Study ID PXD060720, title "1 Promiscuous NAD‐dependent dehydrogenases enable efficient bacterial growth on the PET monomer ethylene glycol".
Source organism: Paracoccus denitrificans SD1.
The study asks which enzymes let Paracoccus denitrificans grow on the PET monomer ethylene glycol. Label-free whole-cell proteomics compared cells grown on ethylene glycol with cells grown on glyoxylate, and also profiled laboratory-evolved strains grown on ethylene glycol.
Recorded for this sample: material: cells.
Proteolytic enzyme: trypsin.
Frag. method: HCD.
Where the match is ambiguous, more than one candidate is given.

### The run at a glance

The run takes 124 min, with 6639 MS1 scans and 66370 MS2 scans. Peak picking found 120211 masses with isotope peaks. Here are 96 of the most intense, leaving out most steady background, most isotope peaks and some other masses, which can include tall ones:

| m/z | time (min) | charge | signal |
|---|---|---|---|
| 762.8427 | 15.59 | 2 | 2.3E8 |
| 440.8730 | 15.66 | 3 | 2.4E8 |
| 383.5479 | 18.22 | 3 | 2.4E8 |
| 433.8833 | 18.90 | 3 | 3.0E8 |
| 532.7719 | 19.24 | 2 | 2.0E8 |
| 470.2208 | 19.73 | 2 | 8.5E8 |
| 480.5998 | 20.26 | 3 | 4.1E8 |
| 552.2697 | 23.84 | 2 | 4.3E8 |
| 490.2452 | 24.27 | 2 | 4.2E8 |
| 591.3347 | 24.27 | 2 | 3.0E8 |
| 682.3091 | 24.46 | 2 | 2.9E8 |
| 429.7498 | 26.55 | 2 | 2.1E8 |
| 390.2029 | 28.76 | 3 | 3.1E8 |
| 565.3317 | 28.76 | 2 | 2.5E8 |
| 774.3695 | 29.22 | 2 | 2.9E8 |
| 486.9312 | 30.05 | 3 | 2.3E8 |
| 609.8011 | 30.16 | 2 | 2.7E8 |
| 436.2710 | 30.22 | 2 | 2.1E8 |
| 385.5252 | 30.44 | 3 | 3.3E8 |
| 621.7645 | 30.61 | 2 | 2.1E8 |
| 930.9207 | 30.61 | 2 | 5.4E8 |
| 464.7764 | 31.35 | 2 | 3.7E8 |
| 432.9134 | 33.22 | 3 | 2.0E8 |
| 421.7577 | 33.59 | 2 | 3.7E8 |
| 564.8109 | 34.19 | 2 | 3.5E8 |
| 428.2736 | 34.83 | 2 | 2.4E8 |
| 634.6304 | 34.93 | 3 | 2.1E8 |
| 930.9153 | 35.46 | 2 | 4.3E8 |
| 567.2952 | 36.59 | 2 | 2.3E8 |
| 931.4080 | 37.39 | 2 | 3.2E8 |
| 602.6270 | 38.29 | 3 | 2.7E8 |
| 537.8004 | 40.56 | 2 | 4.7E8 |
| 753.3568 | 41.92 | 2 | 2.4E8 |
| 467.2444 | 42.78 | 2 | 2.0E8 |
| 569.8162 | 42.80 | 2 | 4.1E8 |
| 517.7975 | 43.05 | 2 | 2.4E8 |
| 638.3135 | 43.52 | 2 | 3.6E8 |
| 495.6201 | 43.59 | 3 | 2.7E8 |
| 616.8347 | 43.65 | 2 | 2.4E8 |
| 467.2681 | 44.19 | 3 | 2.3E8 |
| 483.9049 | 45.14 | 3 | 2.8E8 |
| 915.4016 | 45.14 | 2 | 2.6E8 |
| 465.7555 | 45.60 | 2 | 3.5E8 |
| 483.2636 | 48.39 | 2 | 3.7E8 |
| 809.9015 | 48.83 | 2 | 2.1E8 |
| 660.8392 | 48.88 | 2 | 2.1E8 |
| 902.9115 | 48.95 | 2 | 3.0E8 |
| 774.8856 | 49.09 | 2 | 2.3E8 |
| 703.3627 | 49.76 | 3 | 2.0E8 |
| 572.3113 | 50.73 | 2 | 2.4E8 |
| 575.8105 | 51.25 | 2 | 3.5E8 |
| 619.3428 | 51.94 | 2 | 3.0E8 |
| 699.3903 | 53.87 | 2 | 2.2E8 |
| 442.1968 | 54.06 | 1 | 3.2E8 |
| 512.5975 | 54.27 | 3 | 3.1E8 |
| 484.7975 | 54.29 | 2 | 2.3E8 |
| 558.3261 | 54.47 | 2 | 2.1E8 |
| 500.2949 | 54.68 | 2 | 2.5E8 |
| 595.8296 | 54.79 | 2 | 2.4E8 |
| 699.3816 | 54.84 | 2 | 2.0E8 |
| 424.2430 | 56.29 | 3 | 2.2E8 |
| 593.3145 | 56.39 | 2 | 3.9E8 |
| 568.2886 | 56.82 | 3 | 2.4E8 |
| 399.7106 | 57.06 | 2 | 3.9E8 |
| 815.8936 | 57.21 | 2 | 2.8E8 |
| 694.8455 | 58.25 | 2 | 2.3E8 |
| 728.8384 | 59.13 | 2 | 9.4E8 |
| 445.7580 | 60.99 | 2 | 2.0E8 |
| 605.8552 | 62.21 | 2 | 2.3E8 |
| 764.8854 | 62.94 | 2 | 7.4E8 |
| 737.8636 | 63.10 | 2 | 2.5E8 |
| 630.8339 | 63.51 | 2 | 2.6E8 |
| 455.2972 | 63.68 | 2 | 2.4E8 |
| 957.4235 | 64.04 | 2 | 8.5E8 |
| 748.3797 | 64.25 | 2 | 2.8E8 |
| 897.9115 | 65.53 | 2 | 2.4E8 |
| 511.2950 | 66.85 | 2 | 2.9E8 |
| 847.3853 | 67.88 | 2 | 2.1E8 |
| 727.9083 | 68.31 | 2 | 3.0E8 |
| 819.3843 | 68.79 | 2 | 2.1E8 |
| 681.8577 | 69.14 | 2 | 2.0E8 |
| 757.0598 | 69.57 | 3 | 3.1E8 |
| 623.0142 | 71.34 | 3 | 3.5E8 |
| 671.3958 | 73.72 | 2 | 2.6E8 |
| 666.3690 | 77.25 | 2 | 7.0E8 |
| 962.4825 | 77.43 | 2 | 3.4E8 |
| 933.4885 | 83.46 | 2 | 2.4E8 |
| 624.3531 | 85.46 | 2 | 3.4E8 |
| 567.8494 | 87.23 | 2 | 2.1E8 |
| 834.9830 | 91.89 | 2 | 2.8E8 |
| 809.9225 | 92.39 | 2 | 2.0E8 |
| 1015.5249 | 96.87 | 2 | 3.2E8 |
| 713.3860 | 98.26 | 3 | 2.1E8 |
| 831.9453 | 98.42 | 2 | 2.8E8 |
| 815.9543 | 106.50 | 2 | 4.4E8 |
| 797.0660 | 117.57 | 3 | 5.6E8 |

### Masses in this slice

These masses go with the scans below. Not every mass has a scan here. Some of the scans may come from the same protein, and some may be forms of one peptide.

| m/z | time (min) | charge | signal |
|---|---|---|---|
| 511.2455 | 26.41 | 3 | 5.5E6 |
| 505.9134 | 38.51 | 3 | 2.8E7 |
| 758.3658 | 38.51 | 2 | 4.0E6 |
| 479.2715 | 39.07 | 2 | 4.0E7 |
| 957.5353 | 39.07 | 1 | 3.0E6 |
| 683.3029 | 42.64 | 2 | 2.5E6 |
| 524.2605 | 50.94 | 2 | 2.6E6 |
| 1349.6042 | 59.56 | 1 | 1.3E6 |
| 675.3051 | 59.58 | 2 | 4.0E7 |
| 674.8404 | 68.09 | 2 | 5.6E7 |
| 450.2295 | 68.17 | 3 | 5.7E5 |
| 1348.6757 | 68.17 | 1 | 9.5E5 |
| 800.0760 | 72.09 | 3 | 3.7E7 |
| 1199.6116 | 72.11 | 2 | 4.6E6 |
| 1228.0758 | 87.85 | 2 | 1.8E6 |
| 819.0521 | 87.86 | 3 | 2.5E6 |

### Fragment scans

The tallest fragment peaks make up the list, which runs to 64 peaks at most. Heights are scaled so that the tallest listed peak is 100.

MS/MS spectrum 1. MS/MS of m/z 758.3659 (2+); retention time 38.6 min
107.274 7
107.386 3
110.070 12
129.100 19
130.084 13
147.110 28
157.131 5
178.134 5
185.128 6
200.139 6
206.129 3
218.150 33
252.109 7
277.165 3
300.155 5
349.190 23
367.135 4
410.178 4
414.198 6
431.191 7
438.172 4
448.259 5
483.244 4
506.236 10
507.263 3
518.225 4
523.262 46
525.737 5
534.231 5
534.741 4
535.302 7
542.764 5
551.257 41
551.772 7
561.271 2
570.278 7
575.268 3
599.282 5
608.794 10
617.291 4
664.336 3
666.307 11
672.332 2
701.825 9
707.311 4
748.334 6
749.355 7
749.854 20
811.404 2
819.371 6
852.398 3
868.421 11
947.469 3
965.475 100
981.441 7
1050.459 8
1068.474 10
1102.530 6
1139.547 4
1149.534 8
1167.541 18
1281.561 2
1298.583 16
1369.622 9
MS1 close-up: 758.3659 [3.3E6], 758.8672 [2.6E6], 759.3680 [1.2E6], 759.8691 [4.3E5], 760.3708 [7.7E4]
Labelled peaks:
  147.110 y1 +K
  218.150 y2 +A
  349.190 y3 +M
  448.259 y4 +V
  664.336 y6 +ES
  811.404 y7 +F
  868.421 y8 +G
  965.475 y9 +P
  483.244 y9²⁺
  1102.530 y10 +H
  551.772 y10²⁺
  608.794 y11²⁺ +N
  666.307 y12²⁺ +D
  701.825 y13²⁺ +A
  185.128 b2 +LA
  300.155 b3 +D
  414.198 b4 +N
  551.257 b5 +H
  852.398 b8 +PGF
  981.441 b9 +E
  1068.474 b10 +S
  534.741 b10²⁺
  1167.541 b11 +V
  1298.583 b12 +M
  1369.622 b13 +A
  130.084 y1-NH3
  200.139 y2-H2O
  947.469 y9-H2O
  542.764 y10-H2O²⁺
  534.231 b5-NH3
  1050.459 b10-H2O
  525.737 b10-H2O²⁺
  1149.534 b11-H2O
  575.268 b11-H2O²⁺
  1281.561 b12-NH3
  157.131 a2
  523.262 a5
  1139.547 a11
  749.355 p-H2O²⁺
  749.854 p-NH3²⁺
  252.109 NH internal
  367.135 DNH internal
  431.191 PGFE internal
  438.172 ADNH internal
  518.225 PGFES internal
  617.291 PGFESV internal
  110.070 H immonium
Peptide call: LADNHPGFESVMAK
Estimated confidence: firm

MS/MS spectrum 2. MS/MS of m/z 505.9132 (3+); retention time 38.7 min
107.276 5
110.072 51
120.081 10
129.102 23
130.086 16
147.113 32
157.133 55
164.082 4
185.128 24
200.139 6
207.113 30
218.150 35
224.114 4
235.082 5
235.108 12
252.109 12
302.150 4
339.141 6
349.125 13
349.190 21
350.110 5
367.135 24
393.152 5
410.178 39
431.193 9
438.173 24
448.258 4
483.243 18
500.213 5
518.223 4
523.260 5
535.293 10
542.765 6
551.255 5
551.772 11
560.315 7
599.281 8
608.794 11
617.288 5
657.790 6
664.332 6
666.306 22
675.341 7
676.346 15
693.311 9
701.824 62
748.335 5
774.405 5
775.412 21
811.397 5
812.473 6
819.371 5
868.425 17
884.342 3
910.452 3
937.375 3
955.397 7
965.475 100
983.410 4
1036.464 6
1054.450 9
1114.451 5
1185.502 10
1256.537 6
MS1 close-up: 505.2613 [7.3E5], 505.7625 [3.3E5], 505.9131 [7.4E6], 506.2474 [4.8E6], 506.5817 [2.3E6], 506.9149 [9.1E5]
Same neutral mass as scan 1, at another charge and at about the same time. The peaks in common include scan 1's y7, y8, y9, y9²⁺, y10²⁺, y11²⁺, y12²⁺ and y13²⁺.
Labelled peaks:
  147.113 y1 +K
  218.150 y2 +A
  349.190 y3 +M
  448.258 y4 +V
  535.293 y5 +S
  664.332 y6 +E
  811.397 y7 +F
  868.425 y8 +G
  965.475 y9 +P
  483.243 y9²⁺
  551.772 y10²⁺ +H
  608.794 y11²⁺ +N
  666.306 y12²⁺ +D
  701.824 y13²⁺ +A
  185.128 b2 +LA
  551.255 b5 +DNH
  129.102 y1-H2O
  130.086 y1-NH3
  200.139 y2-H2O
  542.765 y10-H2O²⁺
  657.790 y12-NH3²⁺
  693.311 y13-NH3²⁺
  157.133 a2
  523.260 a5
  224.114 NH-CO internal
  252.109 NH internal
  302.150 PGF internal
  367.135 DNH internal
  431.193 PGFE internal
  438.173 ADNH internal
  518.223 PGFES internal
  110.072 H immonium
  120.081 F immonium
Peptide call: LADNHPGFESVMAK
Estimated confidence: firm

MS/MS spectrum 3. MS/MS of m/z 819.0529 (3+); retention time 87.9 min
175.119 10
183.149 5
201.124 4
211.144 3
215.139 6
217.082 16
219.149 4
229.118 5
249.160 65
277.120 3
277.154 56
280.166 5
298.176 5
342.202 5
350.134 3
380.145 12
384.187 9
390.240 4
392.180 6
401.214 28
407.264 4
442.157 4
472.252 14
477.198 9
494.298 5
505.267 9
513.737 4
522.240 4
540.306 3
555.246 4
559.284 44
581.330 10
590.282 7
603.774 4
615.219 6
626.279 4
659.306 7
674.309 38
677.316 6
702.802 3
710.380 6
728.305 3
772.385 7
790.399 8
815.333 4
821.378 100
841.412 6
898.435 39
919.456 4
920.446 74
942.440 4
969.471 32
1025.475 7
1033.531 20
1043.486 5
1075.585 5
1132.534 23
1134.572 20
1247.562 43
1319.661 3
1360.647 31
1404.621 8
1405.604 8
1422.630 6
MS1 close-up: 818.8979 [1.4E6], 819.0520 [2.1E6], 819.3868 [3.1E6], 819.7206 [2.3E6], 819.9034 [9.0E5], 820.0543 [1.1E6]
Labelled peaks:
  175.119 y1 +R
  401.214 y3 +PE
  472.252 y4 +A
  559.284 y5 +S
  674.309 y6 +D
  821.378 y7 +F
  920.446 y8 +V
  1033.531 y9 +L
  1134.572 y10 +T
  1319.661 y12 +GQ
  217.082 b2 +TD
  380.145 b3 +Y
  477.198 b4 +P
  590.282 b5 +L
  677.316 b6 +S
  790.399 b7 +I
  1422.630 b13
  384.187 y3-NH3
  659.306 b6-H2O
  772.385 b7-H2O
  1404.621 b13-H2O
  1405.604 b13-NH3
  183.149 PL-CO internal
  201.124 LS internal
  211.144 PL internal
  215.139 TL internal
  280.166 PLS-H2O internal
  298.176 PLS internal
  350.134 FDS internal
  540.306 PLSIE internal
Peptide call: TDYPLSIENCGQTLVFDSAPER
Estimated confidence: good

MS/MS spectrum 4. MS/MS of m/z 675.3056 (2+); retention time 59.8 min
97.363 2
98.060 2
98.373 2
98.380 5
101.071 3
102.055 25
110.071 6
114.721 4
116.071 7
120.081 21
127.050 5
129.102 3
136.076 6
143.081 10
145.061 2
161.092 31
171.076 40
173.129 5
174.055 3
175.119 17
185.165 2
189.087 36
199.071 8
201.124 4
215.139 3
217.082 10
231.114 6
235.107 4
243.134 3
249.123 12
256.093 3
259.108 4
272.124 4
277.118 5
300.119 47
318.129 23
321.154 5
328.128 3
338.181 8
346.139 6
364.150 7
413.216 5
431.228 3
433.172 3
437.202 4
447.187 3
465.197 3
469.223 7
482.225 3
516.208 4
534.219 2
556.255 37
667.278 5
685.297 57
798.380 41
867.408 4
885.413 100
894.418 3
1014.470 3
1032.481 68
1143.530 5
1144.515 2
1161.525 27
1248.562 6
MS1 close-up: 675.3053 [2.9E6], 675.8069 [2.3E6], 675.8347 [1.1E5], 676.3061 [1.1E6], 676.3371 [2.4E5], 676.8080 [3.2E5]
Labelled peaks:
  175.119 y1 +R
  338.181 y2 +Y
  469.223 y3 +M
  556.255 y4 +S
  685.297 y5 +E
  798.380 y6 +I
  885.413 y7 +S
  1032.481 y8 +F
  1161.525 y9 +E
  1248.562 y10 +S
  189.087 b2 +TS
  318.129 b3 +E
  465.197 b4 +F
  321.154 y2-NH3
  867.408 y7-H2O
  1014.470 y8-H2O
  171.076 b2-H2O
  300.119 b3-H2O
  447.187 b4-H2O
  534.219 b5-H2O
  161.092 a2
  437.202 a4
  173.129 SI-CO internal
  199.071 SE-H2O internal
  201.124 SI internal
  215.139 IE-CO internal
  217.082 SE internal
  235.107 FS internal
  243.134 IE internal
  249.123 EF-CO internal
  259.108 EF-H2O internal
  277.118 EF internal
  346.139 SEF-H2O internal
  364.150 SEF internal
  102.055 E immonium
  120.081 F immonium
  136.076 Y immonium
Peptide call: TSEFSIESMYR
Estimated confidence: firm

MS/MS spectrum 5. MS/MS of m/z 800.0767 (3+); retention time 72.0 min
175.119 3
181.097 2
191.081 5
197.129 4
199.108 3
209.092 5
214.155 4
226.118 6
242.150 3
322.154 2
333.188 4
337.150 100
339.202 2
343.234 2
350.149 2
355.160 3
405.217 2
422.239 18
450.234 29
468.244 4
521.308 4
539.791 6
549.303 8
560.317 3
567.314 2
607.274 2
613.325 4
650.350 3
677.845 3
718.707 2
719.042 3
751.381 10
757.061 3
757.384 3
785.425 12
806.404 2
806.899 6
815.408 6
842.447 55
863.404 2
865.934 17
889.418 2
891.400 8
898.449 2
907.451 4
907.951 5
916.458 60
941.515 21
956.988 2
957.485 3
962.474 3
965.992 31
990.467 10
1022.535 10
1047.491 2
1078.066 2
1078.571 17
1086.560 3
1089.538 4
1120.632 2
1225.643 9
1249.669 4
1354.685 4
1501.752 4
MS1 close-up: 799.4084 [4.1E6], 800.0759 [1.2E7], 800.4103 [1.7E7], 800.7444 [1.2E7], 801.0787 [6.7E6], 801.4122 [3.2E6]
Labelled peaks:
  175.119 y1 +R
  333.188 y3 +GT
  560.317 y6 +GAV
  785.425 y8 +PQ
  842.447 y9 +G
  941.515 y10 +V
  1078.571 y11 +H
  539.791 y11²⁺
  1225.643 y12 +F
  613.325 y12²⁺
  1354.685 y13 +E
  677.845 y13²⁺
  1501.752 y14 +F
  751.381 y14²⁺
  815.408 y15²⁺ +Q
  865.934 y16²⁺ +T
  916.458 y17²⁺ +T
  965.992 y18²⁺ +V
  1022.535 y19²⁺ +L
  1086.560 y20²⁺ +Q
  757.061 y21³⁺ +P
  355.160 b3 +EPQ
  468.244 b4 +L
  567.314 b5 +V
  806.404 y15-H2O²⁺
  806.899 y15-NH3²⁺
  907.451 y17-H2O²⁺
  907.951 y17-NH3²⁺
  956.988 y18-H2O²⁺
  957.485 y18-NH3²⁺
  209.092 b2-H2O
  337.150 b3-H2O
  450.234 b4-H2O
  549.303 b5-H2O
  650.350 b6-H2O
  199.108 a2
  214.155 QL-CO internal
  226.118 PQ internal
  242.150 QL internal
  339.202 PQL internal
Peptide call: EPQLVTTQFEFHVGPQGAVGTR
Estimated confidence: firm

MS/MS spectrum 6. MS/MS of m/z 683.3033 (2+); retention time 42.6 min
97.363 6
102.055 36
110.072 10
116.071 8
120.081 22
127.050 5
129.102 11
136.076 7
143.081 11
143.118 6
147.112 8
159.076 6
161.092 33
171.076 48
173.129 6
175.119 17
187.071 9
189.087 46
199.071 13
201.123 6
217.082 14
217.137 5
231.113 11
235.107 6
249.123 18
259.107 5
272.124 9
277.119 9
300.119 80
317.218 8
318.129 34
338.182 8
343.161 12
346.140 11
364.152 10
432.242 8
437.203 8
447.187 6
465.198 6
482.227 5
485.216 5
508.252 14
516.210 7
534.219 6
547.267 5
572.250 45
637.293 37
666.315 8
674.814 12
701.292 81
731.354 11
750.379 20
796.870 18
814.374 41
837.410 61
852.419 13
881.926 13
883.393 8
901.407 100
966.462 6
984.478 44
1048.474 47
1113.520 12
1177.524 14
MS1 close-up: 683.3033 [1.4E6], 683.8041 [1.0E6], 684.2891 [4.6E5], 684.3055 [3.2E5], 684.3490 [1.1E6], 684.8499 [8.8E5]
Relative to scan 4, the neutral mass is about 16.00 Da heavier. Recurring here: scan 4's b2, b3, b4, y1 and y2. Moved by the same mass: that scan's y3 to 485.216, y4 to 572.250, y5 to 701.292, y6 to 814.374, y7 to 901.407.
Labelled peaks:
  175.119 y1 +R
  338.182 y2 +Y
  485.216 y3 +M[+15.9949]
  572.250 y4 +S
  701.292 y5 +E
  814.374 y6 +I
  901.407 y7 +S
  1048.474 y8 +F
  1177.524 y9 +E
  189.087 b2 +TS
  318.129 b3 +E
  465.198 b4 +F
  508.252 y4-CH4SO
  637.293 y5-CH4SO
  750.379 y6-CH4SO
  837.410 y7-CH4SO
  883.393 y7-H2O
  984.478 y8-CH4SO
  1113.520 y9-CH4SO
  171.076 b2-H2O
  300.119 b3-H2O
  447.187 b4-H2O
  534.219 b5-H2O
  161.092 a2
  437.203 a4
  173.129 SI-CO internal
  199.071 SE-H2O internal
  201.123 SI internal
  217.082 SE internal
  235.107 FS internal
  249.123 EF-CO internal
  259.107 EF-H2O internal
  277.119 EF internal
  346.140 SEF-H2O internal
  364.152 SEF internal
  102.055 E immonium
  120.081 F immonium
  136.076 Y immonium
Peptide call: TSEFSIESM[+15.9949]YR
Estimated confidence: firm

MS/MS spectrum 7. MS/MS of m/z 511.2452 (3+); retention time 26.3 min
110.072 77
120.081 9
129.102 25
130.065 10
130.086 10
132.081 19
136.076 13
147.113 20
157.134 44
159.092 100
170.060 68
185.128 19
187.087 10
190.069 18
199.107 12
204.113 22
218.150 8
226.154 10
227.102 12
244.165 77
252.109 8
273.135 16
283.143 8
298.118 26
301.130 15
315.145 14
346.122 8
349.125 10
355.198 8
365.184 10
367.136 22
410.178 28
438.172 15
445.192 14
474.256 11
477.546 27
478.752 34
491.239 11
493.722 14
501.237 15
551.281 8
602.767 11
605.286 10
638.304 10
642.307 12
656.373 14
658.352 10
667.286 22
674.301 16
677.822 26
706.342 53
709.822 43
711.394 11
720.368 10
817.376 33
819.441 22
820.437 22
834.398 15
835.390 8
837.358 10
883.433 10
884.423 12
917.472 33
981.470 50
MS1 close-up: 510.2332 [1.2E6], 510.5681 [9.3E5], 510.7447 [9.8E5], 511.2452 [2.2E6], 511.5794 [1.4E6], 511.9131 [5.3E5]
Relative to scan 2, the neutral mass is about 16.00 Da heavier. Shared peaks include that scan's b2, y1 and y2. Moved by the same mass, divided by the ion's charge: scan 2's y3 to 365.184, y5 to 551.281, y8 to 884.423, y9 to 981.470, y9²⁺ to 491.239.
Labelled peaks:
  147.113 y1 +K
  218.150 y2 +A
  365.184 y3 +M[+15.9949]
  551.281 y5 +SV
  884.423 y8 +GFE
  981.470 y9 +P
  491.239 y9²⁺
  674.301 y12²⁺ +DNH
  709.822 y13²⁺ +A
  185.128 b2 +LA
  129.102 y1-H2O
  130.086 y1-NH3
  917.472 y9-CH4SO
  642.307 y12-CH4SO²⁺
  677.822 y13-CH4SO²⁺
  157.134 a2
  367.136 DNH internal
  438.172 ADNH internal
  110.072 H immonium
  120.081 F immonium
Peptide call: LADNHPGFESVM[+15.9949]AK
Estimated confidence: firm

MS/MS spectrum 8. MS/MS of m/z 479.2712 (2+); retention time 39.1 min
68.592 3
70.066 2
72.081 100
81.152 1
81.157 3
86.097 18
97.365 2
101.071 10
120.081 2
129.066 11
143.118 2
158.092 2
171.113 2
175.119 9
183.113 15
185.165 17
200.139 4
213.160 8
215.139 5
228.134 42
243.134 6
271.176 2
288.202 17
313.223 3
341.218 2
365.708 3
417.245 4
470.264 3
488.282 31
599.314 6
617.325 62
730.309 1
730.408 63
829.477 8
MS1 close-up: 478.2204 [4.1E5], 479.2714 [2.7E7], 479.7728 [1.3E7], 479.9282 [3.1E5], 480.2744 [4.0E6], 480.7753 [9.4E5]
Labelled peaks:
  175.119 y1 +R
  288.202 y2 +L
  417.245 y3 +E
  488.282 y4 +A
  617.325 y5 +E
  730.408 y6 +L
  365.708 y6²⁺
  829.477 y7 +V
  129.066 b2 +GA
  228.134 b3 +V
  341.218 b4 +L
  470.264 b5 +E
  158.092 y1-NH3
  271.176 y2-NH3
  599.314 y5-H2O
  101.071 a2
  200.139 a3
  313.223 a4
  143.118 AV-CO internal
  171.113 AV internal
  185.165 VL-CO internal
  213.160 VL internal
  215.139 LE-CO internal
  243.134 LE internal
  72.081 V immonium
  86.097 L/I immonium
Peptide call: GAVLEAELR
Estimated confidence: firm

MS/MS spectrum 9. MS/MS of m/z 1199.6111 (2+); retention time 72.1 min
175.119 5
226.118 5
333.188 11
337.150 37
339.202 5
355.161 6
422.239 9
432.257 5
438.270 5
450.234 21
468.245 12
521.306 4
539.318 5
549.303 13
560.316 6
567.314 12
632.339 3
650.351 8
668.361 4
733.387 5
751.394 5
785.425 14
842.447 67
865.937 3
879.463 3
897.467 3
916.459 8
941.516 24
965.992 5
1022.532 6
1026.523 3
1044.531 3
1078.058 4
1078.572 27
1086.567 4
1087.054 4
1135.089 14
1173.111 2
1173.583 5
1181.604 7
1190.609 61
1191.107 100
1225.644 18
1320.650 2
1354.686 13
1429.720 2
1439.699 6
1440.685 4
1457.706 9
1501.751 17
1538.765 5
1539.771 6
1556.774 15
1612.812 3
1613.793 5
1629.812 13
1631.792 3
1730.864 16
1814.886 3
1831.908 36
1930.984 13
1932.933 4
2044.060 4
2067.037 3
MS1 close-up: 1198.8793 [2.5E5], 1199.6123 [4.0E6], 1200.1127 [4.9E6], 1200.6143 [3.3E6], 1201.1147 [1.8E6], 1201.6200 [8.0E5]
The same neutral mass as scan 5, in a different charge state and at about the same time. Recurring here: scan 5's y12, y13, y14, y16²⁺, y17²⁺, y18²⁺, y19²⁺ and y20²⁺.
Labelled peaks:
  175.119 y1 +R
  333.188 y3 +GT
  432.257 y4 +V
  560.316 y6 +GA
  785.425 y8 +PQ
  842.447 y9 +G
  941.516 y10 +V
  1078.572 y11 +H
  1225.644 y12 +F
  1354.686 y13 +E
  1501.751 y14 +F
  1629.812 y15 +Q
  1730.864 y16 +T
  865.937 y16²⁺
  1831.908 y17 +T
  916.459 y17²⁺
  1930.984 y18 +V
  965.992 y18²⁺
  2044.060 y19 +L
  1022.532 y19²⁺
  1086.567 y20²⁺ +Q
  1135.089 y21²⁺ +P
  355.161 b3 +EPQ
  468.245 b4 +L
  567.314 b5 +V
  668.361 b6 +T
  897.467 b8 +TQ
  1044.531 b9 +F
  1173.583 b10 +E
  1320.650 b11 +F
  1457.706 b12 +H
  1556.774 b13 +V
  1613.793 b14 +G
  1814.886 y17-NH3
  1078.058 y20-NH3²⁺
  337.150 b3-H2O
  450.234 b4-H2O
  549.303 b5-H2O
  650.351 b6-H2O
  879.463 b8-H2O
  1026.523 b9-H2O
  1439.699 b12-H2O
  1440.685 b12-NH3
  1538.765 b13-H2O
  539.318 a5
  1429.720 a12
  1190.609 p-H2O²⁺
  1191.107 p-NH3²⁺
  226.118 PQ internal
  339.202 PQL internal
  438.270 PQLV internal
  1539.771 b13-H2O iso1
Peptide call: EPQLVTTQFEFHVGPQGAVGTR
Estimated confidence: firm

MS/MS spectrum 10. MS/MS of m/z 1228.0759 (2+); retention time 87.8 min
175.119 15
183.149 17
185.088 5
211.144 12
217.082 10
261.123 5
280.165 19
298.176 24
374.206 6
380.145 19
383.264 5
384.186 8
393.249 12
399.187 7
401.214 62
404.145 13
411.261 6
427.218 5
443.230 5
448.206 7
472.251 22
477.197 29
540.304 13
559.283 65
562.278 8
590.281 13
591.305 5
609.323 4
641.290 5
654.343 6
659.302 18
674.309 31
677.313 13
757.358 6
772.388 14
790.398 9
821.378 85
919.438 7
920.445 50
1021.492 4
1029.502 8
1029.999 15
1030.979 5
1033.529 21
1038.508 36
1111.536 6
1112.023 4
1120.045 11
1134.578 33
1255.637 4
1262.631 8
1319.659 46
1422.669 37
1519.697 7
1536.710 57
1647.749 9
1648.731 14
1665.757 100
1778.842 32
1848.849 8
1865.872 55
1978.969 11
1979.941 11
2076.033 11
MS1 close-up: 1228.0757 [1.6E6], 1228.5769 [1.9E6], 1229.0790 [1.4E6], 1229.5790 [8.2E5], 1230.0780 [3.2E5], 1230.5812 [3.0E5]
Same neutral mass as scan 3, in a different charge state and at about the same time. Recurring here: that scan's y4, y5, y6, y7, y8, y9, y10 and y12.
Labelled peaks:
  175.119 y1 +R
  401.214 y3 +PE
  472.251 y4 +A
  559.283 y5 +S
  674.309 y6 +D
  821.378 y7 +F
  920.445 y8 +V
  1033.529 y9 +L
  1134.578 y10 +T
  1262.631 y11 +Q
  1319.659 y12 +G
  1422.669 y13 +C
  1536.710 y14 +N
  1665.757 y15 +E
  1778.842 y16 +I
  1865.872 y17 +S
  1978.969 y18 +L
  1038.508 y19²⁺ +P
  1120.045 y20²⁺ +Y
  217.082 b2 +TD
  380.145 b3 +Y
  477.197 b4 +P
  590.281 b5 +L
  677.313 b6 +S
  790.398 b7 +I
  919.438 b8 +E
  384.186 y3-NH3
  1519.697 y14-NH3
  1647.749 y15-H2O
  1648.731 y15-NH3
  1848.849 y17-NH3
  1029.502 y19-H2O²⁺
  1029.999 y19-NH3²⁺
  659.302 b6-H2O
  772.388 b7-H2O
  183.149 PL-CO internal
  211.144 PL internal
  261.123 YP internal
  280.165 PLS-H2O internal
  298.176 PLS internal
  374.206 YPL internal
  411.261 PLSI internal
  540.304 PLSIE internal
  654.343 PLSIEN internal
Peptide call: TDYPLSIENCGQTLVFDSAPER
Estimated confidence: good

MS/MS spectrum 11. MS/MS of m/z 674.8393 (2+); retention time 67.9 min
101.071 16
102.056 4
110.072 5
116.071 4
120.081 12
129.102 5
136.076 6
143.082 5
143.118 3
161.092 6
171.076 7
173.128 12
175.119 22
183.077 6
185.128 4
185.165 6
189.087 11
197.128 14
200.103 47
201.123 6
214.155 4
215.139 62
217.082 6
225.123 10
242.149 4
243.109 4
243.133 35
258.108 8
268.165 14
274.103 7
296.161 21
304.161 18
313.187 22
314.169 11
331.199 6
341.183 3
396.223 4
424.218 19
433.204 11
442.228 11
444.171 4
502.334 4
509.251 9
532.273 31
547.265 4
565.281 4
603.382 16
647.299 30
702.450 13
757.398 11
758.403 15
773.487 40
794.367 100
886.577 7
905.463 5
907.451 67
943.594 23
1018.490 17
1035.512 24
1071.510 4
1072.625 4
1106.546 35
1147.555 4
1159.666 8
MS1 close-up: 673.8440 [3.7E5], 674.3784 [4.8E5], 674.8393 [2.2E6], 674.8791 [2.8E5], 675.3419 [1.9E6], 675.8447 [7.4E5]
Labelled peaks:
  175.119 y1 +R
  304.161 y2 +E
  433.204 y3 +E
  532.273 y4 +V
  647.299 y5 +D
  794.367 y6 +F
  907.451 y7 +I
  1035.512 y8 +Q
  1106.546 y9 +A
  243.133 b2 +EL
  314.169 b3 +A
  442.228 b4 +Q
  1018.490 y8-NH3
  509.251 y8-H2O²⁺
  225.123 b2-H2O
  296.161 b3-H2O
  424.218 b4-H2O
  102.056 a1
  215.139 a2
  185.128 LA internal
  200.103 AQ internal
  214.155 QI-CO internal
  242.149 QI internal
  313.187 LAQ internal
  101.071 Q immonium
  120.081 F immonium
Peptide call: ELAQIFDVEER
Estimated confidence: firm
Further peaks fit a co-eluting peptide: STSEGIAVTTLLR (2+, m/z 674.38): b2 189.087, y4 502.334, y5 603.382, y6 702.450, y7 773.487, y8 886.577, y9 943.594, y11 1159.666

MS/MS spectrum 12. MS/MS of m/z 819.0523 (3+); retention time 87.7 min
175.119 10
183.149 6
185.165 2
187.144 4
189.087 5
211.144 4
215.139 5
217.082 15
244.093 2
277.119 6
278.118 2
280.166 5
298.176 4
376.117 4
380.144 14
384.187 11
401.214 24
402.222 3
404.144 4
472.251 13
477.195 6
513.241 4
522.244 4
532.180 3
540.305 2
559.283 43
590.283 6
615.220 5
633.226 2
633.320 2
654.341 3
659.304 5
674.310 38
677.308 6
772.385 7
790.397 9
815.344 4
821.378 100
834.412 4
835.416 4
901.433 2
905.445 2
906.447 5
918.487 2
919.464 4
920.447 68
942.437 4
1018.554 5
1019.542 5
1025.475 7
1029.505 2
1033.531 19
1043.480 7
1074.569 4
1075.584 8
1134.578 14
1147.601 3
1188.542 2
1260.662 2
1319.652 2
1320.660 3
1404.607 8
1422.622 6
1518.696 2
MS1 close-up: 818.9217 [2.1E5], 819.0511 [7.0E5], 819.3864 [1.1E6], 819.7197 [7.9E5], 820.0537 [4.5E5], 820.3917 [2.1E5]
Same precursor as scan 3 and at about the same time. Recurring here: that scan's y4, y5, y6, y7, y8, y9, y10 and y12.
Labelled peaks:
  175.119 y1 +R
  401.214 y3 +PE
  472.251 y4 +A
  559.283 y5 +S
  674.310 y6 +D
  821.378 y7 +F
  920.447 y8 +V
  1033.531 y9 +L
  1134.578 y10 +T
  1319.652 y12 +GQ
  217.082 b2 +TD
  380.144 b3 +Y
  477.195 b4 +P
  590.283 b5 +L
  677.308 b6 +S
  790.397 b7 +I
  1422.622 b13
  384.187 y3-NH3
  1029.505 y19-H2O²⁺
  659.304 b6-H2O
  772.385 b7-H2O
  901.433 b8-H2O
  1404.607 b13-H2O
  189.087 a2
  183.149 PL-CO internal
  187.144 TL-CO internal
  211.144 PL internal
  215.139 TL internal
  244.093 EN internal
  280.166 PLS-H2O internal
  298.176 PLS internal
  540.305 PLSIE internal
  654.341 PLSIEN internal
Peptide call: TDYPLSIENCGQTLVFDSAPER
Estimated confidence: good

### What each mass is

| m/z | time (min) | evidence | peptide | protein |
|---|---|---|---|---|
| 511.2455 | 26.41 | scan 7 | LADNHPGFESVM[+15.9949]AK | Periplasmic binding protein (A1B6B9) |
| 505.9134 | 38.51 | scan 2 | LADNHPGFESVMAK | Periplasmic binding protein (A1B6B9) |
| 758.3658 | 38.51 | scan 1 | LADNHPGFESVMAK | Periplasmic binding protein (A1B6B9) |
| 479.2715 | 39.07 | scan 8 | GAVLEAELR | Periplasmic binding protein (A1B6B9) |
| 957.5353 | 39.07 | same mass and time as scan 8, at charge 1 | GAVLEAELR | Periplasmic binding protein (A1B6B9) |
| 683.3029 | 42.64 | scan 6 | TSEFSIESM[+15.9949]YR | Periplasmic binding protein (A1B6B9) |
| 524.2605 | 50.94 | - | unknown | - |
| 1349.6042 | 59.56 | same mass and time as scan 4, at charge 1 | TSEFSIESMYR | Periplasmic binding protein (A1B6B9) |
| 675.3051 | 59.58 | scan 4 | TSEFSIESMYR | Periplasmic binding protein (A1B6B9) |
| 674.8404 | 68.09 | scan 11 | ELAQIFDVEER | Periplasmic binding protein (A1B6B9) |
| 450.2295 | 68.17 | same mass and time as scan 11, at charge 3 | ELAQIFDVEER | Periplasmic binding protein (A1B6B9) |
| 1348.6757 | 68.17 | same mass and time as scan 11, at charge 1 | ELAQIFDVEER | Periplasmic binding protein (A1B6B9) |
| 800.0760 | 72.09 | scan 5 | EPQLVTTQFEFHVGPQGAVGTR | Periplasmic binding protein (A1B6B9) |
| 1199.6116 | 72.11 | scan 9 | EPQLVTTQFEFHVGPQGAVGTR | Periplasmic binding protein (A1B6B9) |
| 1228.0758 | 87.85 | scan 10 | TDYPLSIENCGQTLVFDSAPER | Periplasmic binding protein (A1B6B9) |
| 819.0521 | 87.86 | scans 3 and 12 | TDYPLSIENCGQTLVFDSAPER | Periplasmic binding protein (A1B6B9) |

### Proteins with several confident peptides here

- Scans 1, 2, 3, 4, 5, 6, 7, 8, 9, 10, 11 and 12: 6 peptides of Periplasmic binding protein (Pden_2980, A1B6B9). These scans cover residues 23-44, 89-124, 155-165 and 169-188 of its 336 residues.